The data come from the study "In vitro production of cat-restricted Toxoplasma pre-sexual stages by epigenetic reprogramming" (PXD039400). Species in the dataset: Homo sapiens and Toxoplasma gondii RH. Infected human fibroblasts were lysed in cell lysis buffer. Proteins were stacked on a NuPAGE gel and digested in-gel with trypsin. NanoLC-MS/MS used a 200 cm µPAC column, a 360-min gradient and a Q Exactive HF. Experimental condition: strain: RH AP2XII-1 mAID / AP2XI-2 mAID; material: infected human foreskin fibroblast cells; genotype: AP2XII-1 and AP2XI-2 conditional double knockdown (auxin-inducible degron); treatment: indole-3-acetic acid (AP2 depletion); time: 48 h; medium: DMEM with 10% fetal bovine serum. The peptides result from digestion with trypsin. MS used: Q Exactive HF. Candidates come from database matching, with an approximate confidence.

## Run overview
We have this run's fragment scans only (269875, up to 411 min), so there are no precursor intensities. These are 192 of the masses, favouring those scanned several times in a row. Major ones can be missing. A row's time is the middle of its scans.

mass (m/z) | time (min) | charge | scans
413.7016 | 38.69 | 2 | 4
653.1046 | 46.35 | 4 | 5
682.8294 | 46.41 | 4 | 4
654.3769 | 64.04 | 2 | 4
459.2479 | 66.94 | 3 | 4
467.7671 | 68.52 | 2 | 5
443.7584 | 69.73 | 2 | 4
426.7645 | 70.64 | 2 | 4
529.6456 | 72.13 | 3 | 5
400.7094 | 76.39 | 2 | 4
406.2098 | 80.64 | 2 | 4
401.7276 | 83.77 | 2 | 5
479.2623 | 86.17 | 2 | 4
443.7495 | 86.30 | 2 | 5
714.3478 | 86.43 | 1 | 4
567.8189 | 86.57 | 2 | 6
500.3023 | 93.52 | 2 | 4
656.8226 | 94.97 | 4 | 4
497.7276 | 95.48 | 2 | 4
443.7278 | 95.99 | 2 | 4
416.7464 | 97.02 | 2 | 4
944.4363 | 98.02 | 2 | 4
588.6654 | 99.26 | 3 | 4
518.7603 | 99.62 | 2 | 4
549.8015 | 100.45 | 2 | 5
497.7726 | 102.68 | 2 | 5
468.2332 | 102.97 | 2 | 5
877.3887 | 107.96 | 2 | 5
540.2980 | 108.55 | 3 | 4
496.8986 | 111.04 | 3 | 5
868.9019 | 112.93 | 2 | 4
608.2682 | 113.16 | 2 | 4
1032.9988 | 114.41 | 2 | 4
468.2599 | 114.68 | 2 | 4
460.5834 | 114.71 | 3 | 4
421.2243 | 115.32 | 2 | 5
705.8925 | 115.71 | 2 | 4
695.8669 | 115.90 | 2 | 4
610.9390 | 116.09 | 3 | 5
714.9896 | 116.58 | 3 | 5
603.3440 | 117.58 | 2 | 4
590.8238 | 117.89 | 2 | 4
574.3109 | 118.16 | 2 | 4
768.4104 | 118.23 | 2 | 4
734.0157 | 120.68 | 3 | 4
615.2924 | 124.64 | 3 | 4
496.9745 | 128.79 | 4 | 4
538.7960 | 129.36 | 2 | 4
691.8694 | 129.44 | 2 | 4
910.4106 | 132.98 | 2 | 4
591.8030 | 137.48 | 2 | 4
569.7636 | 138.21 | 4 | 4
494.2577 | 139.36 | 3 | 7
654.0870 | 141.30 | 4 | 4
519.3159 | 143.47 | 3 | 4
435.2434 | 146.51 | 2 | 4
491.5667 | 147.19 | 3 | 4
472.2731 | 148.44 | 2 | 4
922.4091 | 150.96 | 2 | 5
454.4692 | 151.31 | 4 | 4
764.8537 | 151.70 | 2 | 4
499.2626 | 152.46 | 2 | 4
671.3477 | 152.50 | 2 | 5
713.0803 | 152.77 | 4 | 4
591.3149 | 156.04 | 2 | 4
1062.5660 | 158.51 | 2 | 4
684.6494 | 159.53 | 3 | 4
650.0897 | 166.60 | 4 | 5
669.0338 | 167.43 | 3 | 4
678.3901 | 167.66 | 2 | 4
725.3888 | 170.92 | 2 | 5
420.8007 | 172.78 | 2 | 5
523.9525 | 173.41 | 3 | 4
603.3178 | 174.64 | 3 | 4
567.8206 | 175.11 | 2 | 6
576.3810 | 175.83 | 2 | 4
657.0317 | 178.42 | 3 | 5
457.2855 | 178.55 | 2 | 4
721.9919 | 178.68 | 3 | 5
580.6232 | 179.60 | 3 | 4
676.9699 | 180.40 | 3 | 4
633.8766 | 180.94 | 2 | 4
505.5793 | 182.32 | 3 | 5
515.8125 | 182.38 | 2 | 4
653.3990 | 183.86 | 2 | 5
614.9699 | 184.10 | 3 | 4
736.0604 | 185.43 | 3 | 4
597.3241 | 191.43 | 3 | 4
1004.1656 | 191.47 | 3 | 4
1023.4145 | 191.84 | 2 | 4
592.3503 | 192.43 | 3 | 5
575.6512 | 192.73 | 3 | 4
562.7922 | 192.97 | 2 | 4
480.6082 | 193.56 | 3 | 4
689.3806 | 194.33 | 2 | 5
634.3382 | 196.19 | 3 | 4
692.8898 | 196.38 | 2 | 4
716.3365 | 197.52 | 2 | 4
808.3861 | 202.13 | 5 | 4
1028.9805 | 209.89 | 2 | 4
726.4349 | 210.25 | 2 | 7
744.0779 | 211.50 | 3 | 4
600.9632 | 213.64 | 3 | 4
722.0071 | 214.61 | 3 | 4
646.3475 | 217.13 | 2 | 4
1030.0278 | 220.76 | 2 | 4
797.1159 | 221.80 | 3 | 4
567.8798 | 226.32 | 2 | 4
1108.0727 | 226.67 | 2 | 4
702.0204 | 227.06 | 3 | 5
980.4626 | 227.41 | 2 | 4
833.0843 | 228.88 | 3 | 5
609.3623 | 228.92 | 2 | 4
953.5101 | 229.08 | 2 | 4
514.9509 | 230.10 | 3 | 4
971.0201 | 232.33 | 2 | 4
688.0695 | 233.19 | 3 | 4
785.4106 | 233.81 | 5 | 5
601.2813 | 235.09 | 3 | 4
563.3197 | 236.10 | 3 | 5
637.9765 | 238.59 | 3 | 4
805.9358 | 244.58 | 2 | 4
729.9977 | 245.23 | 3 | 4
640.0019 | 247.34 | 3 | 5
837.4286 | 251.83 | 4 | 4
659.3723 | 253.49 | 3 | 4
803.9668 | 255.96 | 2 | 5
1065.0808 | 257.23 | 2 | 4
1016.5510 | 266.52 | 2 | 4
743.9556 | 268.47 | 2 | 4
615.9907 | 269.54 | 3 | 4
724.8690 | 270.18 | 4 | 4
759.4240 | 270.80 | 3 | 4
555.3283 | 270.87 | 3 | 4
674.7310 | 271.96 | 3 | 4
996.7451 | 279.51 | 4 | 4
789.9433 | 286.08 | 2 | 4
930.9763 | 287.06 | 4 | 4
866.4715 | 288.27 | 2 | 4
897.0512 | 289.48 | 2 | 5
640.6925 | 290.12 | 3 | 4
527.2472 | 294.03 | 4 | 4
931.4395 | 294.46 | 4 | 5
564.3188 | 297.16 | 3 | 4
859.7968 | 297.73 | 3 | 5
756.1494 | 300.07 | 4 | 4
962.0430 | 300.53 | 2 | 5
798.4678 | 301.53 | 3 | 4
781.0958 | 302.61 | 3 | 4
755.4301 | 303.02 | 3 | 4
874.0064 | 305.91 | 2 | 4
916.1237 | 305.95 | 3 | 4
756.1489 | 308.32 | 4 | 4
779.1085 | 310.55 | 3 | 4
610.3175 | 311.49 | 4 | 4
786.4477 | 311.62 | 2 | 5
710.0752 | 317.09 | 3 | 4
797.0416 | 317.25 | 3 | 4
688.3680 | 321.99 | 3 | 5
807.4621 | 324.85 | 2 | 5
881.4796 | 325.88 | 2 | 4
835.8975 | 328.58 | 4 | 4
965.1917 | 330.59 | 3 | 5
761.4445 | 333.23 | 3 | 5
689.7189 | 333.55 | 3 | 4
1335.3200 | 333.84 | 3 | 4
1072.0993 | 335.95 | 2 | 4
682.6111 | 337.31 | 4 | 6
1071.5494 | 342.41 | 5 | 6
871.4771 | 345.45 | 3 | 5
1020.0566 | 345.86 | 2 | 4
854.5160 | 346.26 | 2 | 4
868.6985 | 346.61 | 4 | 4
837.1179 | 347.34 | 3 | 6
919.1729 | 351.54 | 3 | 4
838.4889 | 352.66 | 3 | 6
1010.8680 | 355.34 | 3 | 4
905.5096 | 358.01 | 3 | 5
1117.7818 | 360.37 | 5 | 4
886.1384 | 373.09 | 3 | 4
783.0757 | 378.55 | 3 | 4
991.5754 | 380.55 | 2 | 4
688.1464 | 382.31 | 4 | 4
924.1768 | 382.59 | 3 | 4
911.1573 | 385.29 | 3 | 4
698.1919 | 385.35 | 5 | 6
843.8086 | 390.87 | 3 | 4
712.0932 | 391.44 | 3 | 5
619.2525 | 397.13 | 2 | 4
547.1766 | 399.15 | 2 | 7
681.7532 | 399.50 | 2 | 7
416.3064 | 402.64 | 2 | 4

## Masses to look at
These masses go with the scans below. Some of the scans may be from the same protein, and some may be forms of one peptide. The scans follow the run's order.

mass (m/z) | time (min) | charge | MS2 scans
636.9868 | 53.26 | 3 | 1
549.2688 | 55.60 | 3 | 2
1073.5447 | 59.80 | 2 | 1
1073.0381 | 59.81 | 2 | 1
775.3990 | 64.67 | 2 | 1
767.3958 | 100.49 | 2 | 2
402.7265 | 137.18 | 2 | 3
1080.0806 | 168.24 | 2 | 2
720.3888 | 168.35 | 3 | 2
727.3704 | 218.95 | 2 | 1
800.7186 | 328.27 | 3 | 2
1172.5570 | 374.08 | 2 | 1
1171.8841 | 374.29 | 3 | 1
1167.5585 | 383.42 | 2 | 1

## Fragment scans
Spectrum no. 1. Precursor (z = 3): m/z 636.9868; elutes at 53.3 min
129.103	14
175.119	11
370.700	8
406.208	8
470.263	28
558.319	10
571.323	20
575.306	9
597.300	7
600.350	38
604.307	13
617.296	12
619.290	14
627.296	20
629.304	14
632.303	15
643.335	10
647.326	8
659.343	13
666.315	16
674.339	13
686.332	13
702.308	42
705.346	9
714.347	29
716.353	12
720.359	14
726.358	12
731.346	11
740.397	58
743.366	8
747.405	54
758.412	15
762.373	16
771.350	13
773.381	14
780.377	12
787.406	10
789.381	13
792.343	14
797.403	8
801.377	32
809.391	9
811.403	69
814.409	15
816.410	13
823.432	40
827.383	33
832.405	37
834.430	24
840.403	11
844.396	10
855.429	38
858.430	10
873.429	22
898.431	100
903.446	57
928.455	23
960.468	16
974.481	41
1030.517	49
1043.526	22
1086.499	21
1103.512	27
Fragment matches:
m/z 898.431: b10
m/z 811.403: y7
m/z 747.405: y7-CH4SO
m/z 827.383: b9
m/z 714.347: y6
m/z 470.263: y4
m/z 129.103: y1-H2O
m/z 720.359: b15²⁺
m/z 617.296: y5
m/z 731.346: y15-H2O²⁺
m/z 809.391: b9-H2O
m/z 406.208: y7²⁺
m/z 597.300: y12-NH3²⁺
Top candidate: ATEKPDGAGALSPPM(ox)PPEK
Posterior probability: 0.90
From: WD domain, G-beta repeat-containing protein (BN1205_095510, A0A125YVF2, Toxoplasma gondii)

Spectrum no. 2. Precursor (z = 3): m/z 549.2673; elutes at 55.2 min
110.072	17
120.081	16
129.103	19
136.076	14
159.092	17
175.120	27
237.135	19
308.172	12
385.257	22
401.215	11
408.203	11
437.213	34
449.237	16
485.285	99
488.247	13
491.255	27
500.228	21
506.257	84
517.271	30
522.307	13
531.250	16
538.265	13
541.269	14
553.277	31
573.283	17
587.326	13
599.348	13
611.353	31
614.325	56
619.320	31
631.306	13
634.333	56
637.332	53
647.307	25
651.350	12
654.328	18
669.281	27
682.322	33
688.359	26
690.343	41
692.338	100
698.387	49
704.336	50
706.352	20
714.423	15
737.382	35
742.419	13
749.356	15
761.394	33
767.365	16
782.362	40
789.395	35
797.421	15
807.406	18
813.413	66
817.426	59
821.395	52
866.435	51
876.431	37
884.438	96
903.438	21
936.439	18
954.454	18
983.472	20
Fragment matches:
m/z 692.338: y6
m/z 506.257: y5
m/z 637.332: b6
m/z 437.213: b4
m/z 619.320: b6-H2O
m/z 706.352: b7-H2O
m/z 237.135: b2
m/z 129.103: y1-H2O
m/z 936.439: b9-H2O
m/z 954.454: b9
m/z 807.406: b8-H2O
m/z 110.072: imm H
m/z 159.092: imm W
m/z 449.237: y4
m/z 488.247: y5-H2O
m/z 308.172: b3
Top candidate: VHAELSSTEWGTSNK
Posterior probability: 0.99
From: WD domain, G-beta repeat-containing protein (BN1205_095510, A0A125YVF2, Toxoplasma gondii)

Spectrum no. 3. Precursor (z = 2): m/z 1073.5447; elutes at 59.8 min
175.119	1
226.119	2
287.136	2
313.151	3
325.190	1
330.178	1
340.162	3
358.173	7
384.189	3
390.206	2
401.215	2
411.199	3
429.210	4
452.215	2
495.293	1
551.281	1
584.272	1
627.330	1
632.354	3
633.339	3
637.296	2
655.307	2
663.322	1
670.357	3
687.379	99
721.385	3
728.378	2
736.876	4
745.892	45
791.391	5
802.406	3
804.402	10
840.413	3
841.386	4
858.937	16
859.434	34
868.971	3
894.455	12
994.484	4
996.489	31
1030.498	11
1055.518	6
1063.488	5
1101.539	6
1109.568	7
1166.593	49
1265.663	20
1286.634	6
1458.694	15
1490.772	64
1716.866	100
Fragment matches:
m/z 1716.866: y16
m/z 687.379: y6
m/z 1490.772: y14
m/z 1166.593: y11
m/z 745.892: y14²⁺
m/z 859.434: y8
m/z 996.489: y9
m/z 1265.663: y12
m/z 858.937: y16²⁺
m/z 1458.694: b16
m/z 894.455: y17²⁺
m/z 1109.568: y10
m/z 358.173: b5
m/z 429.210: b6
m/z 802.406: y7
m/z 340.162: b5-H2O
m/z 411.199: b6-H2O
m/z 633.339: y12²⁺
m/z 670.357: y6-NH3
m/z 632.354: int. PQVGLH
m/z 287.136: b4
m/z 655.307: b8
m/z 226.119: int. PQ
m/z 452.215: int. PEPQ
m/z 637.296: b8-H2O
m/z 390.206: y3
m/z 401.215: a6
m/z 551.281: int. PEPQV
m/z 325.190: int. PQV
m/z 175.119: y1
m/z 330.178: a5
m/z 495.293: int. PQVGL
Top candidate: ASGAAAPEPQVGLHGDPSLSQR selected as M+1
Posterior probability: 0.99
From: WD domain, G-beta repeat-containing protein (BN1205_095510, A0A125YVF2, Toxoplasma gondii)

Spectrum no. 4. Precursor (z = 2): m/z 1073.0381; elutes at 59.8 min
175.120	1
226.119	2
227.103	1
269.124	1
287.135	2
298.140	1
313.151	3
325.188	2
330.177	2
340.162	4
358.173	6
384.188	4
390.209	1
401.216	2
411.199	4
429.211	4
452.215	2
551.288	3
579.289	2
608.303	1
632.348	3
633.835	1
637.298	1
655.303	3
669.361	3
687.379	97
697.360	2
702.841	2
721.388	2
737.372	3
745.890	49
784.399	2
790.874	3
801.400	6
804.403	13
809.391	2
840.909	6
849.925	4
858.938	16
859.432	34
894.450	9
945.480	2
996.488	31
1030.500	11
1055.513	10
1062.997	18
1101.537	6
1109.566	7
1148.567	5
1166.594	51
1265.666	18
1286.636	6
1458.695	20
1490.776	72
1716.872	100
Fragment matches:
m/z 1716.872: y16
m/z 687.379: y6
m/z 1490.776: y14
m/z 1166.594: y11
m/z 745.890: y14²⁺
m/z 859.432: y8
m/z 996.488: y9
m/z 1458.695: b16
m/z 1265.666: y12
m/z 858.938: y16²⁺
m/z 894.450: y17²⁺
m/z 1109.566: y10
m/z 1286.636: b14
m/z 358.173: b5
m/z 801.400: y15-H2O²⁺
m/z 1148.567: y11-H2O
m/z 849.925: y16-H2O²⁺
m/z 340.162: b5-H2O
m/z 429.211: b6
m/z 411.199: b6-H2O
m/z 669.361: y6-H2O
m/z 632.348: int. PQVGLH
m/z 737.372: y14-NH3²⁺
m/z 655.303: b8
m/z 287.135: b4
m/z 784.399: y7-H2O
m/z 452.215: int. PEPQ
m/z 401.216: a6
m/z 697.360: y13²⁺
m/z 325.188: int. PQV
m/z 330.177: a5
m/z 226.119: int. PQ
m/z 390.209: y3
m/z 175.120: y1
m/z 608.303: int. PEPQVG
m/z 298.140: int. APE
m/z 227.103: int. PE
m/z 269.124: b4-H2O
m/z 637.298: b8-H2O
Top candidate: ASGAAAPEPQVGLHGDPSLSQR
Posterior probability: 0.99
From: WD domain, G-beta repeat-containing protein (BN1205_095510, A0A125YVF2, Toxoplasma gondii)

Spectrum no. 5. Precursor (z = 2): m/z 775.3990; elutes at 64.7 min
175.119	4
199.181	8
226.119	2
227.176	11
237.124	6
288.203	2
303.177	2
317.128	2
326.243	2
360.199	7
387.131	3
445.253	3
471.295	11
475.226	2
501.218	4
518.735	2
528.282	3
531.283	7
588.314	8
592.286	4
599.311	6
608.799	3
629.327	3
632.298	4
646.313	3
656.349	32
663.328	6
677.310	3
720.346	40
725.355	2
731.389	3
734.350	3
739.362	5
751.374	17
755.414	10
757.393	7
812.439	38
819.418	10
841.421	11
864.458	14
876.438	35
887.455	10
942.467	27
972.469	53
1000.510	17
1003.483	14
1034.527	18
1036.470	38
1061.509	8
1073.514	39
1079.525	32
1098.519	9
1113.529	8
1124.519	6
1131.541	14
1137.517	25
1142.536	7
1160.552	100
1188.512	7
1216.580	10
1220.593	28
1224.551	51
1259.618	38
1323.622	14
Fragment matches:
m/z 1160.552: y13-CH4SO
m/z 972.469: y11-CH4SO
m/z 1224.551: y13
m/z 720.346: y8
m/z 1073.514: y12-CH4SO
m/z 812.439: b8-H2O
m/z 1036.470: y11
m/z 1259.618: y14-CH4SO
m/z 876.438: y10
m/z 656.349: b6-H2O
m/z 1137.517: y12
m/z 1323.622: y14
m/z 227.176: b2
m/z 755.414: y9-CH4SO
m/z 819.418: y9
m/z 887.455: b9
m/z 199.181: a2
m/z 663.328: y7
m/z 175.119: y1
m/z 592.286: y6
m/z 731.389: b7
m/z 445.253: y5
m/z 303.177: y3
m/z 317.128: int. C(cam)GV
m/z 518.735: y11²⁺
m/z 326.243: b3
Top candidate: LLVSTC(cam)GVGAM(ox)AAGAR
Posterior probability: 0.99
From: WD domain, G-beta repeat-containing protein (BN1205_095510, A0A125YVF2, Toxoplasma gondii)

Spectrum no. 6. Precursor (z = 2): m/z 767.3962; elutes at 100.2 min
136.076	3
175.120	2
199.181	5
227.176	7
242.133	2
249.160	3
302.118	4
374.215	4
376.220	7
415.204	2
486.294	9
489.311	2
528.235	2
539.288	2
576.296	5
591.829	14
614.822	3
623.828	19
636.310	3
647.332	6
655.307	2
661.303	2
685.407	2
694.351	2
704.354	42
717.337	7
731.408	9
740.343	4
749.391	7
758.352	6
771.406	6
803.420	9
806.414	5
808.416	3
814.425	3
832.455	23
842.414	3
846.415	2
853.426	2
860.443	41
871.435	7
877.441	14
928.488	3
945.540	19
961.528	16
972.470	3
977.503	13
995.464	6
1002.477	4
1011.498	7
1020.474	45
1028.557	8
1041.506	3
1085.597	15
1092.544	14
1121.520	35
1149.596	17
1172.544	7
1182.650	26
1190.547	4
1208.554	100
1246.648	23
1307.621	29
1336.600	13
Compared with scan 5, this peptide measures about 16.01 Da lighter. Shared peaks include that scan's b2 and y1. Moved by the same mass: that scan's y7 to 647.332, y8 to 704.354, y9 to 803.420, y10 to 860.443, y11 to 1020.474.
Fragment matches:
m/z 1208.554: y13
m/z 1020.474: y11
m/z 704.354: y8
m/z 860.443: y10
m/z 1121.520: y12
m/z 1307.621: y14
m/z 803.420: y9
m/z 227.176: b2
m/z 647.332: y7
m/z 199.181: a2
m/z 576.296: y6
m/z 1190.547: y13-H2O
m/z 374.215: y4
m/z 175.120: y1
Top candidate: LLVSTC(cam)GVGAMAAGAR
Posterior probability: 0.99
From: WD domain, G-beta repeat-containing protein (BN1205_095510, A0A125YVF2, Toxoplasma gondii)
Probably mixed in: WTPGM(ox)LTNQITQK/2 at m/z 767.40, with y3 376.220, y6 731.408, y7 832.455, y8 945.540, y10 1149.596, y11 1246.648

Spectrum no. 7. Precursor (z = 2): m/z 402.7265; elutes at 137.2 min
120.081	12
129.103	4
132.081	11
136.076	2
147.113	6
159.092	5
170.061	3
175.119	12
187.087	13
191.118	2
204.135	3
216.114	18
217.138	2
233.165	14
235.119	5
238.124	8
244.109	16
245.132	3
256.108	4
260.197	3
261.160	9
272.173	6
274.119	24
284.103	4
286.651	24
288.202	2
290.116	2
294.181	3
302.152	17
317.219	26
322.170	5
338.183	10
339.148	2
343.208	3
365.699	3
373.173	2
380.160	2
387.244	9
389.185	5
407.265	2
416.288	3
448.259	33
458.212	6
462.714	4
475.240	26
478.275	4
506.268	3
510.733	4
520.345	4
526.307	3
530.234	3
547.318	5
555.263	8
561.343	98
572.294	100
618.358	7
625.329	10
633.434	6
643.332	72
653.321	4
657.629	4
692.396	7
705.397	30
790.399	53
Fragment matches:
m/z 561.343: y5
m/z 448.259: y4
m/z 317.219: y3
m/z 216.114: a2
m/z 302.152: int. LMG
m/z 244.109: b2
m/z 147.113: y1
m/z 159.092: imm W
m/z 129.103: y1-H2O
m/z 365.699: y6-NH3²⁺
m/z 260.197: y2
Top candidate: GWLMGLK
Posterior probability: 0.99
From: WD domain, G-beta repeat-containing protein (BN1205_095510, A0A125YVF2, Toxoplasma gondii)

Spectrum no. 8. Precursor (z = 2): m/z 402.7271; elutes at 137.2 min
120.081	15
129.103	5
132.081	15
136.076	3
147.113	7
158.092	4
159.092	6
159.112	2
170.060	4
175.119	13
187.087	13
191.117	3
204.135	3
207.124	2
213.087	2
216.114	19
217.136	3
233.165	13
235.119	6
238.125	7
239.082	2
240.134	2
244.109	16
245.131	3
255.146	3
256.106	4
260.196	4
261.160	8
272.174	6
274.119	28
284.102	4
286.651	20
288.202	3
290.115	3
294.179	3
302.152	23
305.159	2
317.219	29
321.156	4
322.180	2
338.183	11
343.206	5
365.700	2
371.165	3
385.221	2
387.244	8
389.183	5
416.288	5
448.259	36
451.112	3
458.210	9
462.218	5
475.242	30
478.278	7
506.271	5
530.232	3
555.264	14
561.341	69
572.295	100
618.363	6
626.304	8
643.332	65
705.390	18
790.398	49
The same precursor as scan 7 and at about the same time. Recurring here: scan 7's b2, y1, y2, y3, y4 and y5.
Fragment matches:
m/z 561.341: y5
m/z 448.259: y4
m/z 317.219: y3
m/z 302.152: int. LMG
m/z 216.114: a2
m/z 244.109: b2
m/z 147.113: y1
m/z 159.092: imm W
m/z 129.103: y1-H2O
m/z 260.196: y2
m/z 365.700: y6-NH3²⁺
Top candidate: GWLMGLK
Posterior probability: 0.98
From: WD domain, G-beta repeat-containing protein (BN1205_095510, A0A125YVF2, Toxoplasma gondii)

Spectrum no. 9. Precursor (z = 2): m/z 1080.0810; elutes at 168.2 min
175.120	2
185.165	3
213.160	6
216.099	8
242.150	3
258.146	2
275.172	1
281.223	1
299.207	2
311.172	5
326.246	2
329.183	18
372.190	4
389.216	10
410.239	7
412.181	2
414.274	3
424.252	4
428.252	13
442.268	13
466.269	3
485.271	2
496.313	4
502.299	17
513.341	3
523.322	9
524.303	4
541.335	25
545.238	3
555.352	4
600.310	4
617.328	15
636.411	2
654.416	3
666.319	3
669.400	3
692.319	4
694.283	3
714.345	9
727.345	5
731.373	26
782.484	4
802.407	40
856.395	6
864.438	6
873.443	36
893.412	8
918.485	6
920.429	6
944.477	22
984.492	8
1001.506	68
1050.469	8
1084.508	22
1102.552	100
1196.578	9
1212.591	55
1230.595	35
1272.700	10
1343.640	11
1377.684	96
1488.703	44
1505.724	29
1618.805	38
Fragment matches:
m/z 1102.552: y11
m/z 1377.684: y13
m/z 1001.506: y10
m/z 1212.591: y12-H2O
m/z 1488.703: y14-NH3
m/z 802.407: y7
m/z 1618.805: y15
m/z 873.443: y8
m/z 1230.595: y12
m/z 1505.724: y14
m/z 731.373: y6
m/z 541.335: b5
m/z 944.477: y9
m/z 329.183: int. ISQ
m/z 502.299: y4
m/z 617.328: y5
m/z 442.268: int. ISQL
m/z 428.252: b4
m/z 389.216: y3
m/z 523.322: b5-H2O
m/z 714.345: y6-NH3
m/z 216.099: int. SQ
m/z 410.239: b4-H2O
m/z 213.160: b2
m/z 311.172: int. ISQ-H2O
m/z 524.303: b5-NH3
m/z 372.190: y3-NH3
m/z 782.484: b7
m/z 185.165: a2
m/z 242.150: int. QL
m/z 513.341: a5
m/z 654.416: b6
m/z 485.271: y4-NH3
m/z 636.411: b6-H2O
m/z 258.146: y2-NH3
m/z 275.172: y2
Top candidate: VISQLLQFQTGAAANDLNQK
Posterior probability: 0.99
From: WD domain, G-beta repeat-containing protein (BN1205_095510, A0A125YVF2, Toxoplasma gondii)

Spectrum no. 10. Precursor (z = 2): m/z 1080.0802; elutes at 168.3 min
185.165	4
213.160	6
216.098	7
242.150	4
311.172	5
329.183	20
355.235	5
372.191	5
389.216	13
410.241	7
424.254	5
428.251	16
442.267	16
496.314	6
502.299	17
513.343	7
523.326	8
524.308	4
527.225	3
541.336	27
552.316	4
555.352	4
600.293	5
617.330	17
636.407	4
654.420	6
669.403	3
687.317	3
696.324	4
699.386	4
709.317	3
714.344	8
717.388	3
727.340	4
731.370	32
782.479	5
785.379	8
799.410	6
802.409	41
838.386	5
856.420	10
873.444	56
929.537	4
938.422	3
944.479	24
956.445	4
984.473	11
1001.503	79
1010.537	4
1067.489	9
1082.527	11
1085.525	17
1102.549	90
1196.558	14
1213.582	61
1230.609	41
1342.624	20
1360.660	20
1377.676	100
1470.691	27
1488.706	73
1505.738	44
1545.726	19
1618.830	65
The same precursor as scan 9 and at about the same time. The peaks in common include that scan's y8, y9, y10, y11, y12, y13, y14 and y15.
Fragment matches:
m/z 1377.676: y13
m/z 1102.549: y11
m/z 1001.503: y10
m/z 1488.706: y14-NH3
m/z 1618.830: y15
m/z 1213.582: y12-NH3
m/z 873.444: y8
m/z 1505.738: y14
m/z 802.409: y7
m/z 1230.609: y12
m/z 731.370: y6
m/z 541.336: b5
m/z 944.479: y9
m/z 1360.660: y13-NH3
m/z 329.183: int. ISQ
m/z 1085.525: y11-NH3
m/z 617.330: y5
m/z 502.299: y4
m/z 428.251: b4
m/z 442.267: int. ISQL
m/z 389.216: y3
m/z 984.473: y10-NH3
m/z 856.420: y8-NH3
m/z 714.344: y6-NH3
m/z 785.379: y7-NH3
m/z 523.326: b5-H2O
m/z 513.343: a5
m/z 216.098: int. SQ
m/z 410.241: b4-H2O
m/z 213.160: b2
m/z 654.420: b6
m/z 355.235: int. QLL
m/z 311.172: int. ISQ-H2O
m/z 372.191: y3-NH3
m/z 782.479: b7
m/z 636.407: b6-H2O
m/z 185.165: a2
m/z 524.308: b5-NH3
m/z 242.150: int. QL
Top candidate: VISQLLQFQTGAAANDLNQK
Posterior probability: 0.99
From: WD domain, G-beta repeat-containing protein (BN1205_095510, A0A125YVF2, Toxoplasma gondii)

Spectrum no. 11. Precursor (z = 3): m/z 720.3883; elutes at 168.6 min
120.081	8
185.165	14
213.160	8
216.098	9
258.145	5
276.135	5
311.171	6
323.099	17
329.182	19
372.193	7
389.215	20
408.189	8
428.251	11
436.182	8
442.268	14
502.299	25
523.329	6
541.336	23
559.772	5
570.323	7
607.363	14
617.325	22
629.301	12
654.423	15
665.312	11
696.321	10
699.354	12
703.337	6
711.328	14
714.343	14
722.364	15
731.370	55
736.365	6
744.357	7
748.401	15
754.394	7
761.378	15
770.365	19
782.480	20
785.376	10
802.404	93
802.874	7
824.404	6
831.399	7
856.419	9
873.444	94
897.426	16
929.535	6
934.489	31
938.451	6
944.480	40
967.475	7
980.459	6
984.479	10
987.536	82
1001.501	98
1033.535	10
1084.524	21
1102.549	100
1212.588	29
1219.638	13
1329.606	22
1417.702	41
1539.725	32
Same neutral mass as scan 10, at another charge and at about the same time. The peaks in common include scan 10's y4, y5, y6, y7, y8, y9, y10 and y11.
Fragment matches:
m/z 1102.549: y11
m/z 1001.501: y10
m/z 873.444: y8
m/z 802.404: y7
m/z 731.370: y6
m/z 944.480: y9
m/z 1212.588: y12-H2O
m/z 502.299: y4
m/z 541.336: b5
m/z 617.325: y5
m/z 782.480: b7
m/z 389.215: y3
m/z 329.182: int. ISQ
m/z 654.423: b6
m/z 185.165: a2
m/z 714.343: y6-NH3
m/z 442.268: int. ISQL
m/z 428.251: b4
m/z 984.479: y10-NH3
m/z 785.376: y7-NH3
m/z 216.098: int. SQ
m/z 856.419: y8-NH3
m/z 213.160: b2
m/z 120.081: imm F
m/z 311.171: int. ISQ-H2O
m/z 523.329: b5-H2O
m/z 276.135: int. QF
m/z 258.145: y2-NH3
Top candidate: VISQLLQFQTGAAANDLNQK
Posterior probability: 0.99
From: WD domain, G-beta repeat-containing protein (BN1205_095510, A0A125YVF2, Toxoplasma gondii)

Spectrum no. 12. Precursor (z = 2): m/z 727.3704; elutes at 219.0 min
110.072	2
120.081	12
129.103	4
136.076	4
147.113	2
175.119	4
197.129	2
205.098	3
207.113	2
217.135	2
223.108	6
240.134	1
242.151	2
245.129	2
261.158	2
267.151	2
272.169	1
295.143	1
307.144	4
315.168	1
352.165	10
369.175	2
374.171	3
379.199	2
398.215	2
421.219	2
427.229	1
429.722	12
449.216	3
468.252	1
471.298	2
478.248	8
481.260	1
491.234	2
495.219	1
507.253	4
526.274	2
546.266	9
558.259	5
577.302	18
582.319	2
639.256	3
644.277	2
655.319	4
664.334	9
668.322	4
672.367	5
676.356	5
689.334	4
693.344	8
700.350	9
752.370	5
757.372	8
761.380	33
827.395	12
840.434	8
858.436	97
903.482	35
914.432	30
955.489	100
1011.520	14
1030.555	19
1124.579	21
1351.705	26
Fragment matches:
m/z 955.489: y9
m/z 858.436: y8
m/z 761.380: y7
m/z 577.302: y5
m/z 120.081: imm F
m/z 429.722: y8²⁺
m/z 352.165: b3
m/z 664.334: y6
m/z 693.344: b6
m/z 478.248: y9²⁺
m/z 840.434: y8-H2O
m/z 558.259: int. PSPFE
m/z 129.103: y1-H2O
m/z 374.171: int. PFE
m/z 205.098: b2
m/z 449.216: int. GFFP
m/z 267.151: int. FF-CO
m/z 147.113: y1
m/z 217.135: int. FP-CO
m/z 379.199: int. PPPS
m/z 245.129: int. FP
m/z 315.168: y3-H2O
m/z 295.143: int. FF
Top candidate: FGFFPPPSPFEGK
Posterior probability: 0.90
From: WD domain, G-beta repeat-containing protein (BN1205_095510, A0A125YVF2, Toxoplasma gondii)

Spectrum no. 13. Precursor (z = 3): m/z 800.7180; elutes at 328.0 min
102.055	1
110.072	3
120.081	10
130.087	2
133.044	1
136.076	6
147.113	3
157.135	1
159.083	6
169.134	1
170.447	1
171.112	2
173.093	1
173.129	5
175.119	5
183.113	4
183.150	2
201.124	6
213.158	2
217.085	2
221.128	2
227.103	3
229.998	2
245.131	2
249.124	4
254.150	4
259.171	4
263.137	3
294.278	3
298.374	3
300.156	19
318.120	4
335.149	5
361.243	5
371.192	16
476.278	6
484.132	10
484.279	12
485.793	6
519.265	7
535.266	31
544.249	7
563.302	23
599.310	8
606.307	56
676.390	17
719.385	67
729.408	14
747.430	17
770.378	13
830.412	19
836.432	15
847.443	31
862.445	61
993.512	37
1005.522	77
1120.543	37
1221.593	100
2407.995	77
Fragment matches:
m/z 1221.593: y11
m/z 1005.522: y9
m/z 719.385: y6
m/z 606.307: y5
m/z 1120.543: y10
m/z 847.443: y7
m/z 535.266: y4
m/z 830.412: y7-NH3
m/z 300.156: b3
m/z 371.192: b4
m/z 484.279: b5
m/z 484.132: int. C(cam)C(cam)Y
m/z 136.076: imm Y
m/z 201.124: int. VT
m/z 173.129: int. VT-CO
m/z 335.149: y2
m/z 175.119: y1
m/z 183.113: int. VT-H2O
m/z 318.120: y2-NH3
m/z 263.137: int. YV
m/z 133.044: imm C(cam)
Top candidate: DALALLC(cam)C(cam)YVTDGTQLASLC(cam)R
Posterior probability: 0.99
From: WD domain, G-beta repeat-containing protein (BN1205_095510, A0A125YVF2, Toxoplasma gondii)

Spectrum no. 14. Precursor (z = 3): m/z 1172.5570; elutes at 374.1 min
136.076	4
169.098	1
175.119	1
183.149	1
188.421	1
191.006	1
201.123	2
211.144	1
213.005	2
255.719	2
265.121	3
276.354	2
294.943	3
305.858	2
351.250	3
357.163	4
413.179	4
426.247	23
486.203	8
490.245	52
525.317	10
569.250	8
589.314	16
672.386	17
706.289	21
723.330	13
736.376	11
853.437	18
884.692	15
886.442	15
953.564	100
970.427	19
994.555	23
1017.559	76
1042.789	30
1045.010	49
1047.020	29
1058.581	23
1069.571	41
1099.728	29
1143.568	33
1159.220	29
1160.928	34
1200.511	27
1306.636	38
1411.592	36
Fragment matches:
m/z 953.564: y9-CH4SO
m/z 1017.559: y9
m/z 490.245: y4
m/z 1306.636: y12
m/z 426.247: y4-CH4SO
m/z 706.289: b6
m/z 672.386: y6-CH4SO
m/z 589.314: y5
m/z 736.376: y6
m/z 525.317: y5-CH4SO
m/z 486.203: int. EPC(cam)V
m/z 357.163: int. PC(cam)V
m/z 136.076: imm Y
m/z 175.119: y1
Top candidate: YGEPC(cam)VEFEEVAVTYASYLSSDPALFVPAM(ox)R selected as M+2
Posterior probability: 0.60
Next best: other (0.40)
From: WD domain, G-beta repeat-containing protein (BN1205_095510, A0A125YVF2, Toxoplasma gondii), if the peptide is right

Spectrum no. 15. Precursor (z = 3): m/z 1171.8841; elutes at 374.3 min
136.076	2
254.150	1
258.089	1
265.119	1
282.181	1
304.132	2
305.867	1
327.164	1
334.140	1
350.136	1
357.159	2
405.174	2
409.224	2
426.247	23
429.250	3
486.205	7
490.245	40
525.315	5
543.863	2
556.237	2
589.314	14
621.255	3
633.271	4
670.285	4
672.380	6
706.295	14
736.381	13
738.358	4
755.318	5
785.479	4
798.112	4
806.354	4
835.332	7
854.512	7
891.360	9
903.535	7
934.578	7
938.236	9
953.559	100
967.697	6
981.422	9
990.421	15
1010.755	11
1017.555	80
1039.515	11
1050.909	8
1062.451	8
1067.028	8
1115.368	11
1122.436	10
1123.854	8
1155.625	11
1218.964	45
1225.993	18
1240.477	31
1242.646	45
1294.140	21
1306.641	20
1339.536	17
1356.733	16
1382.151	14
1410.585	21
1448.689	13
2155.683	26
Fragment matches:
m/z 953.559: y9-CH4SO
m/z 1017.555: y9
m/z 1242.646: y12-CH4SO
m/z 490.245: y4
m/z 1240.477: b10
m/z 426.247: y4-CH4SO
m/z 1410.585: b12
m/z 1306.641: y12
m/z 1339.536: b11
m/z 706.295: b6
m/z 589.314: y5
m/z 736.381: y6
m/z 835.332: b7
m/z 486.205: int. EPC(cam)V
m/z 672.380: y6-CH4SO
m/z 525.315: y5-CH4SO
m/z 633.271: int. PC(cam)VEF
m/z 429.250: int. PALF
m/z 136.076: imm Y
m/z 357.159: int. PC(cam)V
m/z 282.181: int. PAL
m/z 350.136: b3
Top candidate: YGEPC(cam)VEFEEVAVTYASYLSSDPALFVPAM(ox)R
Posterior probability: 0.90
From: WD domain, G-beta repeat-containing protein (BN1205_095510, A0A125YVF2, Toxoplasma gondii)

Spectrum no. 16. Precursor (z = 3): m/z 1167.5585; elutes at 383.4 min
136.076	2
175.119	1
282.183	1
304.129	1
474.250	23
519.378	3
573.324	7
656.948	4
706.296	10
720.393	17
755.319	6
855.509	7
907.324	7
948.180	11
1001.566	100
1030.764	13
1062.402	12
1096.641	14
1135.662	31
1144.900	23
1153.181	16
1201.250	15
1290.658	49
Fragment matches:
m/z 1001.566: y9
m/z 1290.658: y12
m/z 474.250: y4
m/z 720.393: y6
m/z 706.296: b6
m/z 573.324: y5
m/z 136.076: imm Y
m/z 282.183: int. PAL
m/z 175.119: y1
Top candidate: YGEPC(cam)VEFEEVAVTYASYLSSDPALFVPAMR selected as M+3
Posterior probability: 0.60
Next best: other (0.40)
From: WD domain, G-beta repeat-containing protein (BN1205_095510, A0A125YVF2, Toxoplasma gondii), if the peptide is right

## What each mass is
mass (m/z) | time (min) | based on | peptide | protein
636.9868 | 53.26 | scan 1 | ATEKPDGAGALSPPM(ox)PPEK | WD domain, G-beta repeat-containing protein (A0A125YVF2)
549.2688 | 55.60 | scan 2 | VHAELSSTEWGTSNK | WD domain, G-beta repeat-containing protein (A0A125YVF2)
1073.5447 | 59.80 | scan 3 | ASGAAAPEPQVGLHGDPSLSQR selected as M+1 | WD domain, G-beta repeat-containing protein (A0A125YVF2)
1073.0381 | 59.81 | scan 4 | ASGAAAPEPQVGLHGDPSLSQR | WD domain, G-beta repeat-containing protein (A0A125YVF2)
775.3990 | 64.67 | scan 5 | LLVSTC(cam)GVGAM(ox)AAGAR | WD domain, G-beta repeat-containing protein (A0A125YVF2)
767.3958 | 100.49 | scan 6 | LLVSTC(cam)GVGAMAAGAR | WD domain, G-beta repeat-containing protein (A0A125YVF2)
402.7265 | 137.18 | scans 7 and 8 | GWLMGLK | WD domain, G-beta repeat-containing protein (A0A125YVF2)
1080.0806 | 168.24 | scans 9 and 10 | VISQLLQFQTGAAANDLNQK | WD domain, G-beta repeat-containing protein (A0A125YVF2)
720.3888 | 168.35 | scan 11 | VISQLLQFQTGAAANDLNQK | WD domain, G-beta repeat-containing protein (A0A125YVF2)
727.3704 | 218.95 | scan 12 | FGFFPPPSPFEGK | WD domain, G-beta repeat-containing protein (A0A125YVF2)
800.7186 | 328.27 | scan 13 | DALALLC(cam)C(cam)YVTDGTQLASLC(cam)R | WD domain, G-beta repeat-containing protein (A0A125YVF2)
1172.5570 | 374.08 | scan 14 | YGEPC(cam)VEFEEVAVTYASYLSSDPALFVPAM(ox)R selected as M+2 (uncertain) | WD domain, G-beta repeat-containing protein (A0A125YVF2), if the peptide is right
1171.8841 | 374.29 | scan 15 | YGEPC(cam)VEFEEVAVTYASYLSSDPALFVPAM(ox)R | WD domain, G-beta repeat-containing protein (A0A125YVF2)
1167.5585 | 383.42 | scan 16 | YGEPC(cam)VEFEEVAVTYASYLSSDPALFVPAMR selected as M+3 (uncertain) | WD domain, G-beta repeat-containing protein (A0A125YVF2), if the peptide is right

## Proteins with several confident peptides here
- Scans 1, 2, 3, 4, 5, 6, 7, 8, 9, 10, 11, 12, 13 and 15: 9 peptides of WD domain, G-beta repeat-containing protein (BN1205_095510, A0A125YVF2, Toxoplasma gondii). These scans cover residues 917-937, 1019-1065, 1105-1117, 1131-1152, 1475-1493, 1500-1519 and 1558-1579 of its 1585 residues. Scans 14 and 16 may belong here too.